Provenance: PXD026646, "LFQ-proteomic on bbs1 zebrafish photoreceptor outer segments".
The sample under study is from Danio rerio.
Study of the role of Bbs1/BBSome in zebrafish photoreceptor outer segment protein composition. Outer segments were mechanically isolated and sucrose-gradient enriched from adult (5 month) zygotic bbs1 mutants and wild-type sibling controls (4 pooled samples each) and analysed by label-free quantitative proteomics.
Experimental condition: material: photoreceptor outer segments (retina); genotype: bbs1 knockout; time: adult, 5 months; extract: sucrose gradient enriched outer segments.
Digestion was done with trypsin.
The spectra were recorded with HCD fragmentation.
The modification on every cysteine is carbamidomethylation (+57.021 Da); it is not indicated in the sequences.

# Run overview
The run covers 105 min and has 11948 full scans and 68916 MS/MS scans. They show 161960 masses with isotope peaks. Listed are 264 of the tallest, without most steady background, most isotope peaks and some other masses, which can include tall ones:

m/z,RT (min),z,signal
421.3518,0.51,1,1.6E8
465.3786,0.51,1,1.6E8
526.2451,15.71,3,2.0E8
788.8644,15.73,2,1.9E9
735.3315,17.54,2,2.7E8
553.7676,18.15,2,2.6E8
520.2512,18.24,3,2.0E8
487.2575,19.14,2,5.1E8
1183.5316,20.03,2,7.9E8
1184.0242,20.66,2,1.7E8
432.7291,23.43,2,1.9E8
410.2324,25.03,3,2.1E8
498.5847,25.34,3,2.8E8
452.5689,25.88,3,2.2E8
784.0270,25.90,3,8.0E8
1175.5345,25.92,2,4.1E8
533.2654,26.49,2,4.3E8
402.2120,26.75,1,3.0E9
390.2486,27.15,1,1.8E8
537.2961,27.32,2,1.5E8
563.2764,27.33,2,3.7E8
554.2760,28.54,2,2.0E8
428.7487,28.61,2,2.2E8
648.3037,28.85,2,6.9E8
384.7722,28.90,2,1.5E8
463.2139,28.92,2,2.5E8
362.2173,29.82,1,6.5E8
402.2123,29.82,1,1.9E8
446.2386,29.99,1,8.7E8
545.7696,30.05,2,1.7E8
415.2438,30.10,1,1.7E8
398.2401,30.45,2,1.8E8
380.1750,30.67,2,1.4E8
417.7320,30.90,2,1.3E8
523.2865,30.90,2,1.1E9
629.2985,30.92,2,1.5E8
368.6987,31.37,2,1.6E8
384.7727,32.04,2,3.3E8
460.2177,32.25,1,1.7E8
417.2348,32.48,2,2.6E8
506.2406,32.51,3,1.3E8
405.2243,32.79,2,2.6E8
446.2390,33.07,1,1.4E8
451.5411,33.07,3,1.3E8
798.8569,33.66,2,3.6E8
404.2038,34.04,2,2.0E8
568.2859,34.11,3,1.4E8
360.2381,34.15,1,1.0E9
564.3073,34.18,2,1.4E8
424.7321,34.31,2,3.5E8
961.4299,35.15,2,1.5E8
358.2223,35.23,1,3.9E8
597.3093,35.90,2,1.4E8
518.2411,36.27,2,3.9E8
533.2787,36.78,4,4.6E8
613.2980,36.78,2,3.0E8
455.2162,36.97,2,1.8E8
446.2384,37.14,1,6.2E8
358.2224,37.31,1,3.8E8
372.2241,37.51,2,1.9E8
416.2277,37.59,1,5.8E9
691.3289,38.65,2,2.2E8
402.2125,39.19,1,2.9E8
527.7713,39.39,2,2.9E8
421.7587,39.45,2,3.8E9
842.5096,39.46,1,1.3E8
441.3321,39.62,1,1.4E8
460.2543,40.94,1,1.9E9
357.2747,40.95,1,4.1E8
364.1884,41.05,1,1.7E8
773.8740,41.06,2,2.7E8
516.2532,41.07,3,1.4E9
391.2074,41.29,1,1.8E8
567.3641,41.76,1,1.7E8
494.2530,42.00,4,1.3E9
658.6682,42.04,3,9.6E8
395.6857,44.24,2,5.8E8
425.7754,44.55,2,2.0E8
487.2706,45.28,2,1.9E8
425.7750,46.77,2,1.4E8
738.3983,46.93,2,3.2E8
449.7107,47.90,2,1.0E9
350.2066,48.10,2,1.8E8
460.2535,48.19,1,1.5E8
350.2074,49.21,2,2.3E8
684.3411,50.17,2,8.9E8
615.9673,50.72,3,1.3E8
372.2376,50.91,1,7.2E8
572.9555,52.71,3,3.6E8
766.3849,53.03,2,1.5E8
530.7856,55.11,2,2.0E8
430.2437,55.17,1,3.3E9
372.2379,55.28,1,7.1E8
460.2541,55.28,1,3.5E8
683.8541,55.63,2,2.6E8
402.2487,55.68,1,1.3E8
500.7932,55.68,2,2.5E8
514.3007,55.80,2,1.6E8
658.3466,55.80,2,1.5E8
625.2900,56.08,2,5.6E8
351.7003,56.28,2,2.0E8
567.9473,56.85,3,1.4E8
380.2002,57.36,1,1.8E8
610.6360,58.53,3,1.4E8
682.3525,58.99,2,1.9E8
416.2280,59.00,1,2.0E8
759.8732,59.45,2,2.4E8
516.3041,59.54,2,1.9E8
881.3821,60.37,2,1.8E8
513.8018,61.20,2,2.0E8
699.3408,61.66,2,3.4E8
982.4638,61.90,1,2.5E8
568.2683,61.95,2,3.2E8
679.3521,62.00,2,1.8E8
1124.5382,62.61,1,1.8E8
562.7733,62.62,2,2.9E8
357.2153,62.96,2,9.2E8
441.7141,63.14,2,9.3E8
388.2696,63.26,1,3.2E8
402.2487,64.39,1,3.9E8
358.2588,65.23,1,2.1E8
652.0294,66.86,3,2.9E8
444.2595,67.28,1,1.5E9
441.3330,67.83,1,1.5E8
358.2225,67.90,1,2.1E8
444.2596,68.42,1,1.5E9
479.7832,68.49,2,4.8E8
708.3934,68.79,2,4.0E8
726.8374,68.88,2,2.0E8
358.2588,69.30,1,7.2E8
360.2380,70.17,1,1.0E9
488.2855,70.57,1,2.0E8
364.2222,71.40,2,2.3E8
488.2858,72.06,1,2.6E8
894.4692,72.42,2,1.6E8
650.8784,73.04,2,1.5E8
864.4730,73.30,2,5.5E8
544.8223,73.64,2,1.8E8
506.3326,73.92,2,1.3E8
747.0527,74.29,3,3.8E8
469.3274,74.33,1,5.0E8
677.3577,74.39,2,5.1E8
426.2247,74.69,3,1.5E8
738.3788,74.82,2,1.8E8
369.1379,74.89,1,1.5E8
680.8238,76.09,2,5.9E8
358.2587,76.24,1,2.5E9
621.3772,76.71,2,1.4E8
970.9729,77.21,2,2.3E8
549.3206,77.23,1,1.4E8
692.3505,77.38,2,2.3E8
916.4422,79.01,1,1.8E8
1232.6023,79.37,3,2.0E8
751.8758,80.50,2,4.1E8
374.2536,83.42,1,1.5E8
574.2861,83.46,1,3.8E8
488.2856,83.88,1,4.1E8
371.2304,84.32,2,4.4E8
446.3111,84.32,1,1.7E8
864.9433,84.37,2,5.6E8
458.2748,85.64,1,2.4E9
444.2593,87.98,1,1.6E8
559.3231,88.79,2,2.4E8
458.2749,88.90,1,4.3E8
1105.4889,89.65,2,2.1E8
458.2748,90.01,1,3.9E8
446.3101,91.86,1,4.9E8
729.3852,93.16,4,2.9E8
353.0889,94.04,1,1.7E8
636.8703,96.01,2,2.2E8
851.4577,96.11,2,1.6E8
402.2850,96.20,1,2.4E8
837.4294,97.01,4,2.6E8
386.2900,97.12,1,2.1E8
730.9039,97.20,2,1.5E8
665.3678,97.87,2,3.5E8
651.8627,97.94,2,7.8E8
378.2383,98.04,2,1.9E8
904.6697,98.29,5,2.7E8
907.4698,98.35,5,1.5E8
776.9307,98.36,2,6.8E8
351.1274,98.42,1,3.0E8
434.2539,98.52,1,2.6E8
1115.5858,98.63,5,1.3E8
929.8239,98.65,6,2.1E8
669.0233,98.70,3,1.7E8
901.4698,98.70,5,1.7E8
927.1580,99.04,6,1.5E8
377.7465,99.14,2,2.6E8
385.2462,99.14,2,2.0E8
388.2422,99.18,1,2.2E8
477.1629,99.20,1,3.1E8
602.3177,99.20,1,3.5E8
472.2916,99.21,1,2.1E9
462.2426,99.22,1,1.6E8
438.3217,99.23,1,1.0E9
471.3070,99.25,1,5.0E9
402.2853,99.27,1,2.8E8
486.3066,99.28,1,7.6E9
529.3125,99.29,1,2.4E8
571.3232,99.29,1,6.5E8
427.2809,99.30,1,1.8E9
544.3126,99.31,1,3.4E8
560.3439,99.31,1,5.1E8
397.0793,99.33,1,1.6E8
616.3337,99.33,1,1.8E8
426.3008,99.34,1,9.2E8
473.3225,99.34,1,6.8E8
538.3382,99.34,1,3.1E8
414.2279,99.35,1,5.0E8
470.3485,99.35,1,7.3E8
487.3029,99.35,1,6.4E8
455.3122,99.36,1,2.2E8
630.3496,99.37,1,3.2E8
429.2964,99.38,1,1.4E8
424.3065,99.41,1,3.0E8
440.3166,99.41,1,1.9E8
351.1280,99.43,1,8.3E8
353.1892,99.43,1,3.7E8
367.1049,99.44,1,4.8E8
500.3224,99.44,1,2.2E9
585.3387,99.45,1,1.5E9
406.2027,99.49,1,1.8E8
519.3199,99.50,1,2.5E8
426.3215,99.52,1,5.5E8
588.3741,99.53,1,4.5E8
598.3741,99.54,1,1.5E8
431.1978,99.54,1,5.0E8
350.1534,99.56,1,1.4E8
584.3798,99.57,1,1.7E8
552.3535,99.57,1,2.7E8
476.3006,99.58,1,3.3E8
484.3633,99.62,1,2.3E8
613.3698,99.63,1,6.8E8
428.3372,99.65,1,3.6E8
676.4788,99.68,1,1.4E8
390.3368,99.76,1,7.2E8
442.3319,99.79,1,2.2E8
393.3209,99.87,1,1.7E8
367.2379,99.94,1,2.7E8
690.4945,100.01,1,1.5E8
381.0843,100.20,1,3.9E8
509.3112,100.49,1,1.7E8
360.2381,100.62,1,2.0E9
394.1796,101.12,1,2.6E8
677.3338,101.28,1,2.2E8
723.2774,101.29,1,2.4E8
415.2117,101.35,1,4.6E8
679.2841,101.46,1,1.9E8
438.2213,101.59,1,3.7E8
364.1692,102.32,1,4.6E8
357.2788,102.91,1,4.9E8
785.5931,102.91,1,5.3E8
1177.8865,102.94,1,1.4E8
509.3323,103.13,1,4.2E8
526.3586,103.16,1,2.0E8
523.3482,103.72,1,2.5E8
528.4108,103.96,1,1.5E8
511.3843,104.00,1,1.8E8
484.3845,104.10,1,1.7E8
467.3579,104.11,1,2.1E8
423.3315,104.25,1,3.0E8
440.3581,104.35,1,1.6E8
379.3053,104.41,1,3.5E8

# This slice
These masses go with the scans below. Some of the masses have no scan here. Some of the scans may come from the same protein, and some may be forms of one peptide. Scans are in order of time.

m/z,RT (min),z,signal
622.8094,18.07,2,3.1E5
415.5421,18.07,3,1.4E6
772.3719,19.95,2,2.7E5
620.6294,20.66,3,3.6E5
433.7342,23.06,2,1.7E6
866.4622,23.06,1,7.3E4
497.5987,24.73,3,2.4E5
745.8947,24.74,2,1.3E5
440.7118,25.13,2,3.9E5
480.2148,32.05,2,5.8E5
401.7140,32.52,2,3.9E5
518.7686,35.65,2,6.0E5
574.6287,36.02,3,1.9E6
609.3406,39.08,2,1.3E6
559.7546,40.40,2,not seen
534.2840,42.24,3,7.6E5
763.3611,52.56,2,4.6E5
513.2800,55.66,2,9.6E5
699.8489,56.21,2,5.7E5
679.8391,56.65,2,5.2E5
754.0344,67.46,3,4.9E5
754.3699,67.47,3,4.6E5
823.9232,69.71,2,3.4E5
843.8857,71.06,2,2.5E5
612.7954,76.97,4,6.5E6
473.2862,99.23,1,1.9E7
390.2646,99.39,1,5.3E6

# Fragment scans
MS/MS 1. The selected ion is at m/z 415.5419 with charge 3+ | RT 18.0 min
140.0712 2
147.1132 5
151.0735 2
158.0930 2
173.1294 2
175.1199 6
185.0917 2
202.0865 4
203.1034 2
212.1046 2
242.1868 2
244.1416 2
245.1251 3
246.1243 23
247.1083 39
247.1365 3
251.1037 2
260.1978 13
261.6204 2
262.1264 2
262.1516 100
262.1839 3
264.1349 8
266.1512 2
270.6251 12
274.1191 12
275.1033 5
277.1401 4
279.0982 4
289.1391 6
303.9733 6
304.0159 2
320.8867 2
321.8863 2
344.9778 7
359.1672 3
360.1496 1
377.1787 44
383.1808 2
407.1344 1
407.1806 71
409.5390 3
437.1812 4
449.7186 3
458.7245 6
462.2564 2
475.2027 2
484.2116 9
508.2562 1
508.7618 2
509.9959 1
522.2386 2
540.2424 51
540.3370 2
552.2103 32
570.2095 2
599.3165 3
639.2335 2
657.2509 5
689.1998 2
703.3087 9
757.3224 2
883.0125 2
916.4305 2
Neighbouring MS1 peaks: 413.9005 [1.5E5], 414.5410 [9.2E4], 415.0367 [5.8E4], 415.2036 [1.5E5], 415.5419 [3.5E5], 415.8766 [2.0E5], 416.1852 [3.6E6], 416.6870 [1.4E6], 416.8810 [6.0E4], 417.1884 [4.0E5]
Proposed sequence: QTVSTEHSDLK
Probability: 90%
Close rivals: none in contention
Identified fragments: 147.1132 y1, 212.1046 b2-H2O, 242.1868 y2-H2O, 260.1978 y2, 383.1808 b7-H2O^2+, 409.5390 parent-H2O^3+, 449.7186 y8-H2O^2+, 458.7245 y8^2+, 462.2564 y4, 484.2116 b9-H2O^2+, 508.2562 y9^2+, 599.3165 y5, 916.4305 y8

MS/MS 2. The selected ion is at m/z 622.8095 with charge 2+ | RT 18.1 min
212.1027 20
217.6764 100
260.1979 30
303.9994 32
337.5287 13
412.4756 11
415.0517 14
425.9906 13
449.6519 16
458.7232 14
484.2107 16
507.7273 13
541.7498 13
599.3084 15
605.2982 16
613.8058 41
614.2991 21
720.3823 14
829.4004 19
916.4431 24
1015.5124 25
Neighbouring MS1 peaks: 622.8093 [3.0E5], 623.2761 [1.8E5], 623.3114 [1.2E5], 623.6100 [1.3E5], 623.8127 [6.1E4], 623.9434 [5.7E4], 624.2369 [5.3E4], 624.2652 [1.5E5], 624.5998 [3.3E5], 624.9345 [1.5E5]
The same neutral mass as scan 1, in a different charge state and at about the same time. Shared peaks include that scan's y2, y5, y8 and y8^2+.
Proposed sequence: QTVSTEHSDLK
Probability: 99%
Close rivals: none in contention
Identified fragments: 212.1027 b2-H2O, 260.1979 y2, 458.7232 y8^2+, 484.2107 b9-H2O^2+, 599.3084 y5, 613.8058 parent-H2O^2+, 614.2991 parent-NH3^2+, 829.4004 y7, 916.4431 y8, 1015.5124 y9

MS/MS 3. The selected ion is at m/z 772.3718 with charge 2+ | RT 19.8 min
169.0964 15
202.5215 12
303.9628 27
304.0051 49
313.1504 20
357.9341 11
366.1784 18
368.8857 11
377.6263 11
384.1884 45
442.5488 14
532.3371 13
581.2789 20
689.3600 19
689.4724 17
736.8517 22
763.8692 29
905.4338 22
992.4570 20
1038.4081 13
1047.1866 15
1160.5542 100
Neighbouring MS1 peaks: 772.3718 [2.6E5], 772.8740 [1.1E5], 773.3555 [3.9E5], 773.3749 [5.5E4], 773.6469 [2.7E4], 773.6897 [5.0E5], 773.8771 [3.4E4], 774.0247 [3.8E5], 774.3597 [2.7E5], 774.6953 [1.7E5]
Proposed sequence: APSAGAADTFRWFF
Probability: 90%
Close rivals: none in contention
Identified fragments: 169.0964 b2, 313.1504 PSAG internal, 366.1784 b5-H2O, 384.1884 b5, 736.8517 y13^2+, 1160.5542 y9

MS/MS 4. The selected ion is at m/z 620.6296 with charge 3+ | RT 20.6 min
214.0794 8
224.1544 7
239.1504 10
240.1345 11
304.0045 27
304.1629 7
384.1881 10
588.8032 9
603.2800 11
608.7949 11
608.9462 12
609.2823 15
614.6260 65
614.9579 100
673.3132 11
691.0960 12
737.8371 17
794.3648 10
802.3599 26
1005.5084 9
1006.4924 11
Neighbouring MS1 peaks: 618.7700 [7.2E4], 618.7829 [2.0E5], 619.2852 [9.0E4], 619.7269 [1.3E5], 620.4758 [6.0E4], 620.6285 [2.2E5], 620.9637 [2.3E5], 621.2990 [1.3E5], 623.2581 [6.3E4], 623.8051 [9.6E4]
Proposed sequence: QKEEEEQQRLEEER
Probability: 90%
Close rivals: none in contention
Identified fragments: 239.1504 b2-H2O, 240.1345 b2-NH3, 304.1629 y2, 608.7949 y9^2+, 614.6260 parent-H2O^3+, 614.9579 parent-NH3^3+, 673.3132 y10^2+, 737.8371 y11^2+, 802.3599 y12^2+

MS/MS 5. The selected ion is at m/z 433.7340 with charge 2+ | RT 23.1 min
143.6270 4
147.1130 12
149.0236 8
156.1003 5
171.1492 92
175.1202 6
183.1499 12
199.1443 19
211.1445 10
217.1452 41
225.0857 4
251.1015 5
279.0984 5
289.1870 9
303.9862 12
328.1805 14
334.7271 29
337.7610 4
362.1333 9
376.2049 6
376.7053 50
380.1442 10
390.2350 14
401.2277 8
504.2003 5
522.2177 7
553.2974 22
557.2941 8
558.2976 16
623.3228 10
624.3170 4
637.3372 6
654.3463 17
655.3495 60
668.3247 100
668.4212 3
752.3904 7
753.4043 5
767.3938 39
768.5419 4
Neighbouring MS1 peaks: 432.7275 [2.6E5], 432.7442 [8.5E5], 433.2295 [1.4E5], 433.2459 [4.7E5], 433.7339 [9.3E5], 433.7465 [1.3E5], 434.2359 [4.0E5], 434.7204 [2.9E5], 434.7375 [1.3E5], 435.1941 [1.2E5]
Proposed sequence: VVDYTAAK
Probability: 99%
Close rivals: none in contention
Identified fragments: 147.1130 y1, 171.1492 a2, 199.1443 b2, 251.1015 DY-CO internal, 279.0984 DY internal, 289.1870 y3, 362.1333 DYT-H2O internal, 380.1442 DYT internal, 390.2350 y4, 553.2974 y5, 668.3247 y6, 767.3938 y7

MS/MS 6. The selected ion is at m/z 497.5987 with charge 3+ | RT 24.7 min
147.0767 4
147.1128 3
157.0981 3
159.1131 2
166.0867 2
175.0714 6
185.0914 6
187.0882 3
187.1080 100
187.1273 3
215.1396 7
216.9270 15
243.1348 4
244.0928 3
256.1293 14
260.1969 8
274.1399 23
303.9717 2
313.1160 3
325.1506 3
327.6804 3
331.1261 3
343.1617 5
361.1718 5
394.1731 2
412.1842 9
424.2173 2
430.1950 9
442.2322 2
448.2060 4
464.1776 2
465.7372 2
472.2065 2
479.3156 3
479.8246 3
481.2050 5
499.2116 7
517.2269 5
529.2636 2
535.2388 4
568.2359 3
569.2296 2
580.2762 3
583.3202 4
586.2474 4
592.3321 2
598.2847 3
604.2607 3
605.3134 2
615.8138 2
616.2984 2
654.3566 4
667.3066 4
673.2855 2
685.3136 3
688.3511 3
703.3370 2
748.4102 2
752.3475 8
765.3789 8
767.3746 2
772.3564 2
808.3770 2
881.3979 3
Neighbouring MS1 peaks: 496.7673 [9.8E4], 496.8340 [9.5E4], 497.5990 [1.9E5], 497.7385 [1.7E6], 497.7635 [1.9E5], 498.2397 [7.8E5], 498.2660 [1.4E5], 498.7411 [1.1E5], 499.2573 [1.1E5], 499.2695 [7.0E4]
Proposed sequence: TRPVEAASSSASSIK
Probability: 90%
Close rivals: none in contention
Identified fragments: 147.1128 y1, 260.1969 y2, 327.6804 b6^2+, 529.2636 b11^2+, 583.3202 b5, 592.3321 y6, 616.2984 b13^2+, 654.3566 b6

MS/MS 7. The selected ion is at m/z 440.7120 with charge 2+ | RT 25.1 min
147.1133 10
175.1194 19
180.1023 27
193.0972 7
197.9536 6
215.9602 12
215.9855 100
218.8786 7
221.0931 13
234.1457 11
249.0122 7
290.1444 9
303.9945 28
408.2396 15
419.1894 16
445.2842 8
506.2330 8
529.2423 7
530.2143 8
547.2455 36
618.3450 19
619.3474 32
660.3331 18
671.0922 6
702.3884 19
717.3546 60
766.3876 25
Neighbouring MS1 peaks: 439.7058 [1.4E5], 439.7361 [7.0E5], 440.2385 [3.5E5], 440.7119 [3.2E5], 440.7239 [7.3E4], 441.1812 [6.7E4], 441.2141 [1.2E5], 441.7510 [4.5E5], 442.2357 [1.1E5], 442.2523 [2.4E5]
Proposed sequence: YGLQEDR
Probability: 99%
Close rivals: none in contention
Identified fragments: 175.1194 y1, 193.0972 a2, 221.0931 b2, 290.1444 y2, 419.1894 y3, 529.2423 y4-H2O, 547.2455 y4, 660.3331 y5, 717.3546 y6

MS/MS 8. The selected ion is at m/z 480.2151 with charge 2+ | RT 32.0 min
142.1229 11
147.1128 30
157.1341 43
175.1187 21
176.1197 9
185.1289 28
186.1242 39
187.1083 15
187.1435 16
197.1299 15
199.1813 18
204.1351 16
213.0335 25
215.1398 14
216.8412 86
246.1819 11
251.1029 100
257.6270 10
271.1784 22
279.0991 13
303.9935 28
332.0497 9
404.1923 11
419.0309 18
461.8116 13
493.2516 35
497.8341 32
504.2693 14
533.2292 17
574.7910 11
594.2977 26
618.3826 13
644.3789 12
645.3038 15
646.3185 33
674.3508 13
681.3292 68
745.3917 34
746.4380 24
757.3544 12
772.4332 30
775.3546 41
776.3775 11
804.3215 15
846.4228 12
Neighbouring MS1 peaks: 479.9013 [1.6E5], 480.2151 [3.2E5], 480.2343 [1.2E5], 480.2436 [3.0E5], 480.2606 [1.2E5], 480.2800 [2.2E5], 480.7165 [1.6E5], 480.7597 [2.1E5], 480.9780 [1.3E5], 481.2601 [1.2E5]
Proposed sequence: DYSTGFGGR
Probability: 70%
Close rivals: none in contention
Identified fragments: 175.1187 y1, 251.1029 a2, 279.0991 b2, 493.2516 y5, 594.2977 y6, 681.3292 y7

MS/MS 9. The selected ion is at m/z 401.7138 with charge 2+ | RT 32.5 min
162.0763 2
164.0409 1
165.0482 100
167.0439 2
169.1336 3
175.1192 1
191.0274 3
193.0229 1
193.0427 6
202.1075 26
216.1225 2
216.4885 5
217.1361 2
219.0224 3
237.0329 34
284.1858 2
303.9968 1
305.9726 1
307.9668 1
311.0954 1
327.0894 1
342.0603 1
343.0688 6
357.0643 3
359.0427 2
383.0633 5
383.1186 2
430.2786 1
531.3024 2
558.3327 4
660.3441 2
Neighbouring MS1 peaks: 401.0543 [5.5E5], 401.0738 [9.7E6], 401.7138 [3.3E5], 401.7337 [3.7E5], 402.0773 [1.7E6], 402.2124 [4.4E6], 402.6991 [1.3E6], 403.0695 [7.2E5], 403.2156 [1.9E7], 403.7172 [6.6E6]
Proposed sequence: AAEAVWR
Probability: 90%
Close rivals: none in contention
Identified fragments: 175.1192 y1, 531.3024 y4, 660.3441 y5

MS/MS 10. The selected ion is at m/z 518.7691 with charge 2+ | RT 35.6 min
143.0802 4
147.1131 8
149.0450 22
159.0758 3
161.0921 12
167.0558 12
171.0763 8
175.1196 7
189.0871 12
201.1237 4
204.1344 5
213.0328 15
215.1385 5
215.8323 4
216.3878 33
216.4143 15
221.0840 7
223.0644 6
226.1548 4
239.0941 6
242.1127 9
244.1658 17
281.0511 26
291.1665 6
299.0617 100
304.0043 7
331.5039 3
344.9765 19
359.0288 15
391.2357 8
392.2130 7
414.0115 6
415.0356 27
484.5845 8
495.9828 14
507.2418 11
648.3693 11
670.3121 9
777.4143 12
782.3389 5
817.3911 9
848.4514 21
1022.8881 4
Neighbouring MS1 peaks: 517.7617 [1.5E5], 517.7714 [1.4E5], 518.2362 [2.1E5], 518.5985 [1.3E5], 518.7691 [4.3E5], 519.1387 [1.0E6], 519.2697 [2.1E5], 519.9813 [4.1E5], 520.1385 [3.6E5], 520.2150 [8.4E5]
Proposed sequence: TSAETGVFPK
Probability: 99%
Close rivals: none in contention
Identified fragments: 147.1131 y1, 161.0921 a2, 171.0763 b2-H2O, 189.0871 b2, 226.1548 y2-H2O, 242.1127 b3-H2O, 244.1658 y2, 391.2357 y3, 648.3693 y6, 777.4143 y7, 848.4514 y8

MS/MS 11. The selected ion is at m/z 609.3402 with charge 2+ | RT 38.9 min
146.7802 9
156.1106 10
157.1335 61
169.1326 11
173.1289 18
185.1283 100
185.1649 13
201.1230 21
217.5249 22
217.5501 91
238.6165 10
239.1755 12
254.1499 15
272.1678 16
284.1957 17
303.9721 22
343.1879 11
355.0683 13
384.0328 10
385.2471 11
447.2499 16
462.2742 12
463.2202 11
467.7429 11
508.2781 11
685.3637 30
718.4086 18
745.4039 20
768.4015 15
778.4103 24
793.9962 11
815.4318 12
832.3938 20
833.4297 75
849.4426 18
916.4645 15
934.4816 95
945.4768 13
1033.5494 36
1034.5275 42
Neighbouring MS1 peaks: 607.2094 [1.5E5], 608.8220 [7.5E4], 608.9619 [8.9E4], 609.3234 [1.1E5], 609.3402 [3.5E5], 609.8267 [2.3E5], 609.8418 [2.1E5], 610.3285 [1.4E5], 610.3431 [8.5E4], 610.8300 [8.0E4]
Proposed sequence: ALVTN(deam)GTLAQTK
Probability: 80%
Close rivals: none in contention
Identified fragments: 157.1335 a2, 173.1289 VT-CO internal, 185.1283 b2, 201.1230 VT internal, 284.1957 b3, 385.2471 b4, 447.2499 y4, 467.7429 y9^2+, 508.2781 y10-H2O^2+, 718.4086 y7, 815.4318 y8-H2O, 833.4297 y8, 916.4645 y9-H2O, 934.4816 y9, 1033.5494 y10

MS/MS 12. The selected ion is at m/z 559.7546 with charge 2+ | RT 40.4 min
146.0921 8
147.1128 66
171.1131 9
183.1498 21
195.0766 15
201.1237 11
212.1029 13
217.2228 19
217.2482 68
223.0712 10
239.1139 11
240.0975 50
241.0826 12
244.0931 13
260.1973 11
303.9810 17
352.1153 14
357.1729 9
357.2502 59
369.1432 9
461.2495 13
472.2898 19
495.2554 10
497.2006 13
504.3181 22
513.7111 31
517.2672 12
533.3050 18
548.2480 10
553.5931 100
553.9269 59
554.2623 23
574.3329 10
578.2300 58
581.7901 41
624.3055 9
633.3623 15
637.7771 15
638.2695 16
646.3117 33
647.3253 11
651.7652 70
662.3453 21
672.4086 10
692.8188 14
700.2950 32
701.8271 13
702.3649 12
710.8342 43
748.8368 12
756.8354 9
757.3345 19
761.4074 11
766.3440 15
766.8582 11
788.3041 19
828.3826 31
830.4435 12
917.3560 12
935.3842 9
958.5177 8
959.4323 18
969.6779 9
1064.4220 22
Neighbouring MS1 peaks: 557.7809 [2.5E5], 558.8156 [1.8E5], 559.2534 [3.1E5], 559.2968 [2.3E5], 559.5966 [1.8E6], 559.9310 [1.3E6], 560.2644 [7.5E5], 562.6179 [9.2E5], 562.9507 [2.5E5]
Proposed sequence: SAMGFEYQGK isolated at M+1
Probability: 70%
Close rivals: none in contention
Identified fragments: 147.1128 y1, 495.2554 y4, 624.3055 y5, 828.3826 y7, 959.4323 y8

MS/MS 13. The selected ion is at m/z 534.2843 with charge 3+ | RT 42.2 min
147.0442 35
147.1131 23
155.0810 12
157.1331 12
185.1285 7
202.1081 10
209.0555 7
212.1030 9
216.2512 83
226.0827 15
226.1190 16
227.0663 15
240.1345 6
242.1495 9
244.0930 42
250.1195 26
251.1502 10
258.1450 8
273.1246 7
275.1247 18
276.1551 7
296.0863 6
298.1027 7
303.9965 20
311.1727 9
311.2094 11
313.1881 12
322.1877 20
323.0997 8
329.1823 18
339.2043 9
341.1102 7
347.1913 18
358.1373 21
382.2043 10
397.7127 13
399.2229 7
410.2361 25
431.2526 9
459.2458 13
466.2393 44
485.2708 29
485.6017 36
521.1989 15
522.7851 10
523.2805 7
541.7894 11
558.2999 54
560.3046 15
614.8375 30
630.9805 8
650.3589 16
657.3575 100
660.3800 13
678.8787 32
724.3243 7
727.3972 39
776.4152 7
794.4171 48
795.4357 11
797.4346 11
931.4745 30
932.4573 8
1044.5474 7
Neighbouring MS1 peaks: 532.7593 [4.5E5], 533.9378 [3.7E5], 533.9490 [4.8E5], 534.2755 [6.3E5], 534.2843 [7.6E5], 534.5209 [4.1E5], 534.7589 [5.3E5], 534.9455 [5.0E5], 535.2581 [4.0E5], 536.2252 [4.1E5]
Proposed sequence: ENQLKM(ox)LPKSMHK isolated at M+1
Probability: 40%
Close rivals: none in contention
Identified fragments: 147.1131 y1, 226.0827 b2-H2O, 227.0663 b2-NH3, 244.0930 b2, 313.1881 PKS internal, 410.2361 y10^3+, 558.2999 y9^2+, 614.8375 y10^2+, 678.8787 y11^2+, 727.3972 y6

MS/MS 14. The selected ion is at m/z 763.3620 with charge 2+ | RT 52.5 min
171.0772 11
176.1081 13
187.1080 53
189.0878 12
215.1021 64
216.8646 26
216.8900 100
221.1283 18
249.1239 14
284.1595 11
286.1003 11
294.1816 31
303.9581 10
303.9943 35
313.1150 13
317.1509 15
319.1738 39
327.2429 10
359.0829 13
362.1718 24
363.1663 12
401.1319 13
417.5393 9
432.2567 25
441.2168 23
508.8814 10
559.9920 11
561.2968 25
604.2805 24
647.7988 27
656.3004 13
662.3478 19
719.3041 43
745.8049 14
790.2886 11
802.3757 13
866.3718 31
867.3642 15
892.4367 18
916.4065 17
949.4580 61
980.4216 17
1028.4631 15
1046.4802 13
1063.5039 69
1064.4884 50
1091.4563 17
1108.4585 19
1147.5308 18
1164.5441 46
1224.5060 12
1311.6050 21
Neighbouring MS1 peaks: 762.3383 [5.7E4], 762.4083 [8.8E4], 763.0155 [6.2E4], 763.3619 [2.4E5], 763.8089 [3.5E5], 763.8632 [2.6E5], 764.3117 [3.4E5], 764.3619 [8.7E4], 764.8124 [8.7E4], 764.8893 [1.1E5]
Proposed sequence: DVFTNGETTELSGR
Probability: 99%
Close rivals: none in contention
Identified fragments: 187.1080 a2, 215.1021 b2, 221.1283 FT-CO internal, 249.1239 FT internal, 319.1738 y3, 362.1718 b3, 363.1663 FTN internal, 432.2567 y4, 561.2968 y5, 647.7988 y12-NH3^2+, 656.3004 y12^2+, 662.3478 y6, 892.4367 y8, 949.4580 y9, 1046.4802 y10-NH3, 1063.5039 y10, 1147.5308 y11-NH3, 1164.5441 y11, 1311.6050 y12

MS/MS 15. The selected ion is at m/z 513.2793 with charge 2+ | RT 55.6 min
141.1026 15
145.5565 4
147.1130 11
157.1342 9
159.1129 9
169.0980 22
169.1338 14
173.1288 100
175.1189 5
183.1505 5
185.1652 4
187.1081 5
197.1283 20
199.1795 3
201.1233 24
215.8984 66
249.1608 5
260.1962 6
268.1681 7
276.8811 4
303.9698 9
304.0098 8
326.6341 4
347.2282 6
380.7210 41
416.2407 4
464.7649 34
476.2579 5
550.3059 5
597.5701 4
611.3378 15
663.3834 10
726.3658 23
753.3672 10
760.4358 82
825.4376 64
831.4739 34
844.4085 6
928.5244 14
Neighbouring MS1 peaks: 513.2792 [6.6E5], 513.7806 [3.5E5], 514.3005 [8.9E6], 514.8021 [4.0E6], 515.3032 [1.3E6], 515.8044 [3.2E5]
Proposed sequence: SIVDYTSLK
Probability: 99%
Close rivals: none in contention
Identified fragments: 147.1130 y1, 173.1288 a2, 201.1233 b2, 260.1962 y2, 347.2282 y3, 611.3378 y5, 726.3658 y6, 825.4376 y7

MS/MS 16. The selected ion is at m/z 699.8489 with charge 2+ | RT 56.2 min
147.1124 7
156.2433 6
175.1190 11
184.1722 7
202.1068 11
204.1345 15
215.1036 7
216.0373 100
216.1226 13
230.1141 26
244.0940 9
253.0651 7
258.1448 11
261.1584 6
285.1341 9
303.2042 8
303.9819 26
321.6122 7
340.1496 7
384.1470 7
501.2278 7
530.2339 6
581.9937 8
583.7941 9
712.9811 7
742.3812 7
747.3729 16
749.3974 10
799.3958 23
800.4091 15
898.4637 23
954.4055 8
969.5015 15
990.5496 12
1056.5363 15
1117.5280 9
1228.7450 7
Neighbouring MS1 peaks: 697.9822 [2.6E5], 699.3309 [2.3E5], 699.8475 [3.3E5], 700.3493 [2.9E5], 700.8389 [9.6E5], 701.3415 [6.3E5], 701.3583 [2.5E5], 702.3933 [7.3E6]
Proposed sequence: VDQSAVGFEYVGK
Probability: 99%
Close rivals: none in contention
Identified fragments: 147.1124 y1, 204.1345 y2, 215.1036 b2, 258.1448 SAV internal, 303.2042 y3, 501.2278 b5, 583.7941 y11-H2O^2+, 742.3812 y6, 799.3958 y7, 898.4637 y8, 969.5015 y9, 1056.5363 y10

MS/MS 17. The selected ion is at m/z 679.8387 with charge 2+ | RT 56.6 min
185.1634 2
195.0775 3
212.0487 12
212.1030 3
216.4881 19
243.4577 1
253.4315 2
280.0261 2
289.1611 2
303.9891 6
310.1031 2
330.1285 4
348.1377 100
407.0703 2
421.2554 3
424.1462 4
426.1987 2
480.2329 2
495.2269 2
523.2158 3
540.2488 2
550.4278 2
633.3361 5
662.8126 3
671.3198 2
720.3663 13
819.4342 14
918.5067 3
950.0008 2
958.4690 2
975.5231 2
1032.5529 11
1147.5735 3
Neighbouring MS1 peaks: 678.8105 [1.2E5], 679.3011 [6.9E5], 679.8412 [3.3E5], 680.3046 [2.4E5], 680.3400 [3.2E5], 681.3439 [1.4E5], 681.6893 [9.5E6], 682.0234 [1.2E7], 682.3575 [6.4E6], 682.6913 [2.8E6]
Proposed sequence: NPDGGVVSPDFVR
Probability: 99%
Close rivals: none in contention
Identified fragments: 195.0775 b2-NH3, 212.1030 b2, 310.1031 b3-NH3, 421.2554 y3, 424.1462 b5-NH3, 426.1987 PDGGV internal, 523.2158 b6-NH3, 633.3361 y5, 671.3198 parent-NH3^2+, 720.3663 y6, 819.4342 y7, 918.5067 y8, 975.5231 y9, 1032.5529 y10, 1147.5735 y11

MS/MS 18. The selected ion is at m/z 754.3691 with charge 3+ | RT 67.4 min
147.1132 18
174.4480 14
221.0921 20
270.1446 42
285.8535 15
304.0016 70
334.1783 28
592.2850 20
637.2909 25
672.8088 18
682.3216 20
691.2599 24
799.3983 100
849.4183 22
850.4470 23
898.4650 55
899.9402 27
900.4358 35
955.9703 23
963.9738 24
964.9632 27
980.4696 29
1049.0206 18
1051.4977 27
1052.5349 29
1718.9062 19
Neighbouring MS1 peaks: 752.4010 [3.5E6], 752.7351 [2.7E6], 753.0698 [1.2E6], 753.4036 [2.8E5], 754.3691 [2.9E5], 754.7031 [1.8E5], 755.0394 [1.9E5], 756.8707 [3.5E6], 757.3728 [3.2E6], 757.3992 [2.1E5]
Proposed sequence: YGLQEDRVDQSAVGFEYVGK isolated at M+1
Probability: 90%
Close rivals: none in contention
Identified fragments: 147.1132 y1, 221.0921 b2, 334.1783 b3, 637.2909 b11-H2O^2+, 672.8088 b12-H2O^2+, 799.3983 y7, 898.4650 y8, 899.9402 y16^2+, 900.4358 y16^2+ isotope, 963.9738 y17^2+, 1049.0206 y19^2+

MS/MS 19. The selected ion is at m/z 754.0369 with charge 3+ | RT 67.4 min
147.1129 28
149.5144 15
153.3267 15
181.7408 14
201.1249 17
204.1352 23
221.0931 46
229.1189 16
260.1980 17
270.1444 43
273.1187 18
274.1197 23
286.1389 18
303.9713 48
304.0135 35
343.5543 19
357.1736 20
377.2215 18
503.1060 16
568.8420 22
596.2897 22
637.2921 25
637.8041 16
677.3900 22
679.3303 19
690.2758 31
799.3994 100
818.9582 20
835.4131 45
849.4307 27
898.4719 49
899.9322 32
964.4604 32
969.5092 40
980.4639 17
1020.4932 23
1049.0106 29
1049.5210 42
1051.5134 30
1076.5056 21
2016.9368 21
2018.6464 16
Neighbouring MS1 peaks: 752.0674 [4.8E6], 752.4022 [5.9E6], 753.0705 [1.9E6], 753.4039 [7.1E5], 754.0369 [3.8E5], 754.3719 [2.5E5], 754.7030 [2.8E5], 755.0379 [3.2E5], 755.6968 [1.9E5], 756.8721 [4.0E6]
Compared with scan 16, the neutral mass is about 861.41 Da heavier. Recurring here: that scan's y1, y2, y7, y8 and y9. Moved by the same mass: scan 16's b2 to 1076.5056 (b9 here).
Proposed sequence: YGLQEDRVDQSAVGFEYVGK
Probability: 99%
Close rivals: none in contention
Identified fragments: 147.1129 y1, 204.1352 y2, 221.0931 b2, 637.2921 b11-H2O^2+, 799.3994 y7, 835.4131 y15^2+, 898.4719 y8, 899.9322 y16^2+, 969.5092 y9, 1020.4932 y18^2+, 1049.0106 y19^2+, 1049.5210 y19^2+ isotope, 1076.5056 b9

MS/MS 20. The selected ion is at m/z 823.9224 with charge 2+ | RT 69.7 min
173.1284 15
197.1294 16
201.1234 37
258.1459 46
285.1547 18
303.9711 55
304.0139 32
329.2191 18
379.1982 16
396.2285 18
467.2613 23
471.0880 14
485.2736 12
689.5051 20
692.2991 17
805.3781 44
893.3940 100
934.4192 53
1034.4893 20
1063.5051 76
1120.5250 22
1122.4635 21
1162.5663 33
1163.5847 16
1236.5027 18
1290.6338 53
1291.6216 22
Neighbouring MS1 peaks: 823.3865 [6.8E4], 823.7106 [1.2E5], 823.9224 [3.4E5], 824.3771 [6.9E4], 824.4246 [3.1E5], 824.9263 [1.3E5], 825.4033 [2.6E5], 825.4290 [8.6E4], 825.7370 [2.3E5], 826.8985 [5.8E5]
Proposed sequence: SLGVGAVGLPDQYADGK
Probability: 90%
Close rivals: none in contention
Identified fragments: 173.1284 a2, 201.1234 b2, 258.1459 b3, 285.1547 GVGA internal, 396.2285 b5-H2O, 467.2613 b6-H2O, 485.2736 b6, 893.3940 y8, 1063.5051 y10, 1162.5663 y11, 1290.6338 y13

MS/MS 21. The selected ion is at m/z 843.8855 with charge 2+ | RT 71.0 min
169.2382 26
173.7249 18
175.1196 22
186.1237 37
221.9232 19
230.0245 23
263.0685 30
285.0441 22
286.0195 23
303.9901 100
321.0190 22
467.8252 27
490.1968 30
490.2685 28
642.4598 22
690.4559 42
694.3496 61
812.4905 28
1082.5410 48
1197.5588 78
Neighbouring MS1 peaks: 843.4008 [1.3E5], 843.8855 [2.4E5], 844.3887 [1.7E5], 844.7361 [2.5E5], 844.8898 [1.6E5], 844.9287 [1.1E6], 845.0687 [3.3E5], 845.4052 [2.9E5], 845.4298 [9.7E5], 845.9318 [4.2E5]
Proposed sequence: M(ox)DNIDSSTIGFSLDR
Probability: 90%
Close rivals: none in contention
Identified fragments: 175.1196 y1, 263.0685 b2, 490.1968 b4, 490.2685 y4, 694.3496 y6, 1082.5410 y10, 1197.5588 y11

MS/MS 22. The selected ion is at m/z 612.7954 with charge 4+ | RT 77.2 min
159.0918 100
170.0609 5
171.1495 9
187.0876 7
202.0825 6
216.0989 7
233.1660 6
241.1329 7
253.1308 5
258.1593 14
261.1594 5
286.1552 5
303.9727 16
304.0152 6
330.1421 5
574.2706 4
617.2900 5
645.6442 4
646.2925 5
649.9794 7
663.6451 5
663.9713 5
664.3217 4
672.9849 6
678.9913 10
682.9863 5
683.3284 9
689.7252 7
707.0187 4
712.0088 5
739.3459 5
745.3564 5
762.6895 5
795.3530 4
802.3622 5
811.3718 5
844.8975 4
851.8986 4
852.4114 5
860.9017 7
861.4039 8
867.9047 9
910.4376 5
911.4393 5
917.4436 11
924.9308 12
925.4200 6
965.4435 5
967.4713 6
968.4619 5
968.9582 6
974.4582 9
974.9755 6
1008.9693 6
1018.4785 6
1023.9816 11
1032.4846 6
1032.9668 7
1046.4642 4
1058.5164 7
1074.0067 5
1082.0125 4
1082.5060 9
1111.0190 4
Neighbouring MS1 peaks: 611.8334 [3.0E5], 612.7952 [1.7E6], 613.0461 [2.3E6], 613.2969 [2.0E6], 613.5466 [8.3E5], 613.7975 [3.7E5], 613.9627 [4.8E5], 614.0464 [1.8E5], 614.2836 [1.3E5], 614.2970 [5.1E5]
Proposed sequence: unidentified

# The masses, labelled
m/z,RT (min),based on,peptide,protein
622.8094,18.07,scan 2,QTVSTEHSDLK,cttn
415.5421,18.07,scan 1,QTVSTEHSDLK,cttn
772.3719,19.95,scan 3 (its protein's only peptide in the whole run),APSAGAADTFRWFF,CXXC-type zinc finger protein 4 (A0A8M1RHY0) (rests on one peptide)
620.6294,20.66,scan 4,QKEEEEQQRLEEER,cttn
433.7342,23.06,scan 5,VVDYTAAK,rab1aa
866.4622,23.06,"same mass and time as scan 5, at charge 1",VVDYTAAK,rab1aa
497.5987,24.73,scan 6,TRPVEAASSSASSIK,cttn
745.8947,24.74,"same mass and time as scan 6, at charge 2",TRPVEAASSSASSIK,cttn
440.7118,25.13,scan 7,YGLQEDR,cttn
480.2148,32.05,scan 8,DYSTGFGGR (uncertain),"cttn, if the peptide is right"
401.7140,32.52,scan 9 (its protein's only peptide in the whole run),AAEAVWR,cltb (rests on one peptide)
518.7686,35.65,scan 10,TSAETGVFPK,gpr107
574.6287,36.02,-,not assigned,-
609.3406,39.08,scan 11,ALVTN(deam)GTLAQTK (uncertain),"si:dkey-23a13.17, if the peptide is right"
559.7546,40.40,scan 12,SAMGFEYQGK isolated at M+1 (uncertain),"cttn, if the peptide is right"
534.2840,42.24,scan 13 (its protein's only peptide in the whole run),ENQLKM(ox)LPKSMHK isolated at M+1 (only a guess),"erbin, if the peptide is right (rests on one peptide)"
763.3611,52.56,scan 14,DVFTNGETTELSGR,dhrs1
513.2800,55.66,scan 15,SIVDYTSLK,dhrs1
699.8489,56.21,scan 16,VDQSAVGFEYVGK,cttn
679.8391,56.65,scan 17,NPDGGVVSPDFVR,sardh
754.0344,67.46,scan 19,YGLQEDRVDQSAVGFEYVGK,cttn
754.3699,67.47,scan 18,YGLQEDRVDQSAVGFEYVGK isolated at M+1,cttn
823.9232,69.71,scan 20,SLGVGAVGLPDQYADGK,gnmt
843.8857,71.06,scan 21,M(ox)DNIDSSTIGFSLDR,gpr107
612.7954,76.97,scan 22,not assigned,-
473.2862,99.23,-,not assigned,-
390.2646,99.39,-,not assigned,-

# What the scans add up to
- Scans 1, 2, 4, 6, 7, 16, 18 and 19: 6 peptides of Src substrate cortactin (cttn, A0AB13ABE6). These scans cover residues 59-69, 124-143, 299-313 and 322-335 of its 467 residues. Scans 8 and 12 may belong here too.
- Scans 10 and 21: 2 peptides of Protein GPR107 isoform X1 (gpr107, A0A8M3ASE9). These scans cover residues 67-81 and 126-135 of its 544 residues.
- Scans 14 and 15: 2 peptides of Dehydrogenase/reductase (SDR family) member 1 (dhrs1, Q6GQN9). These scans cover residues 218-231 and 268-276 of its 310 residues.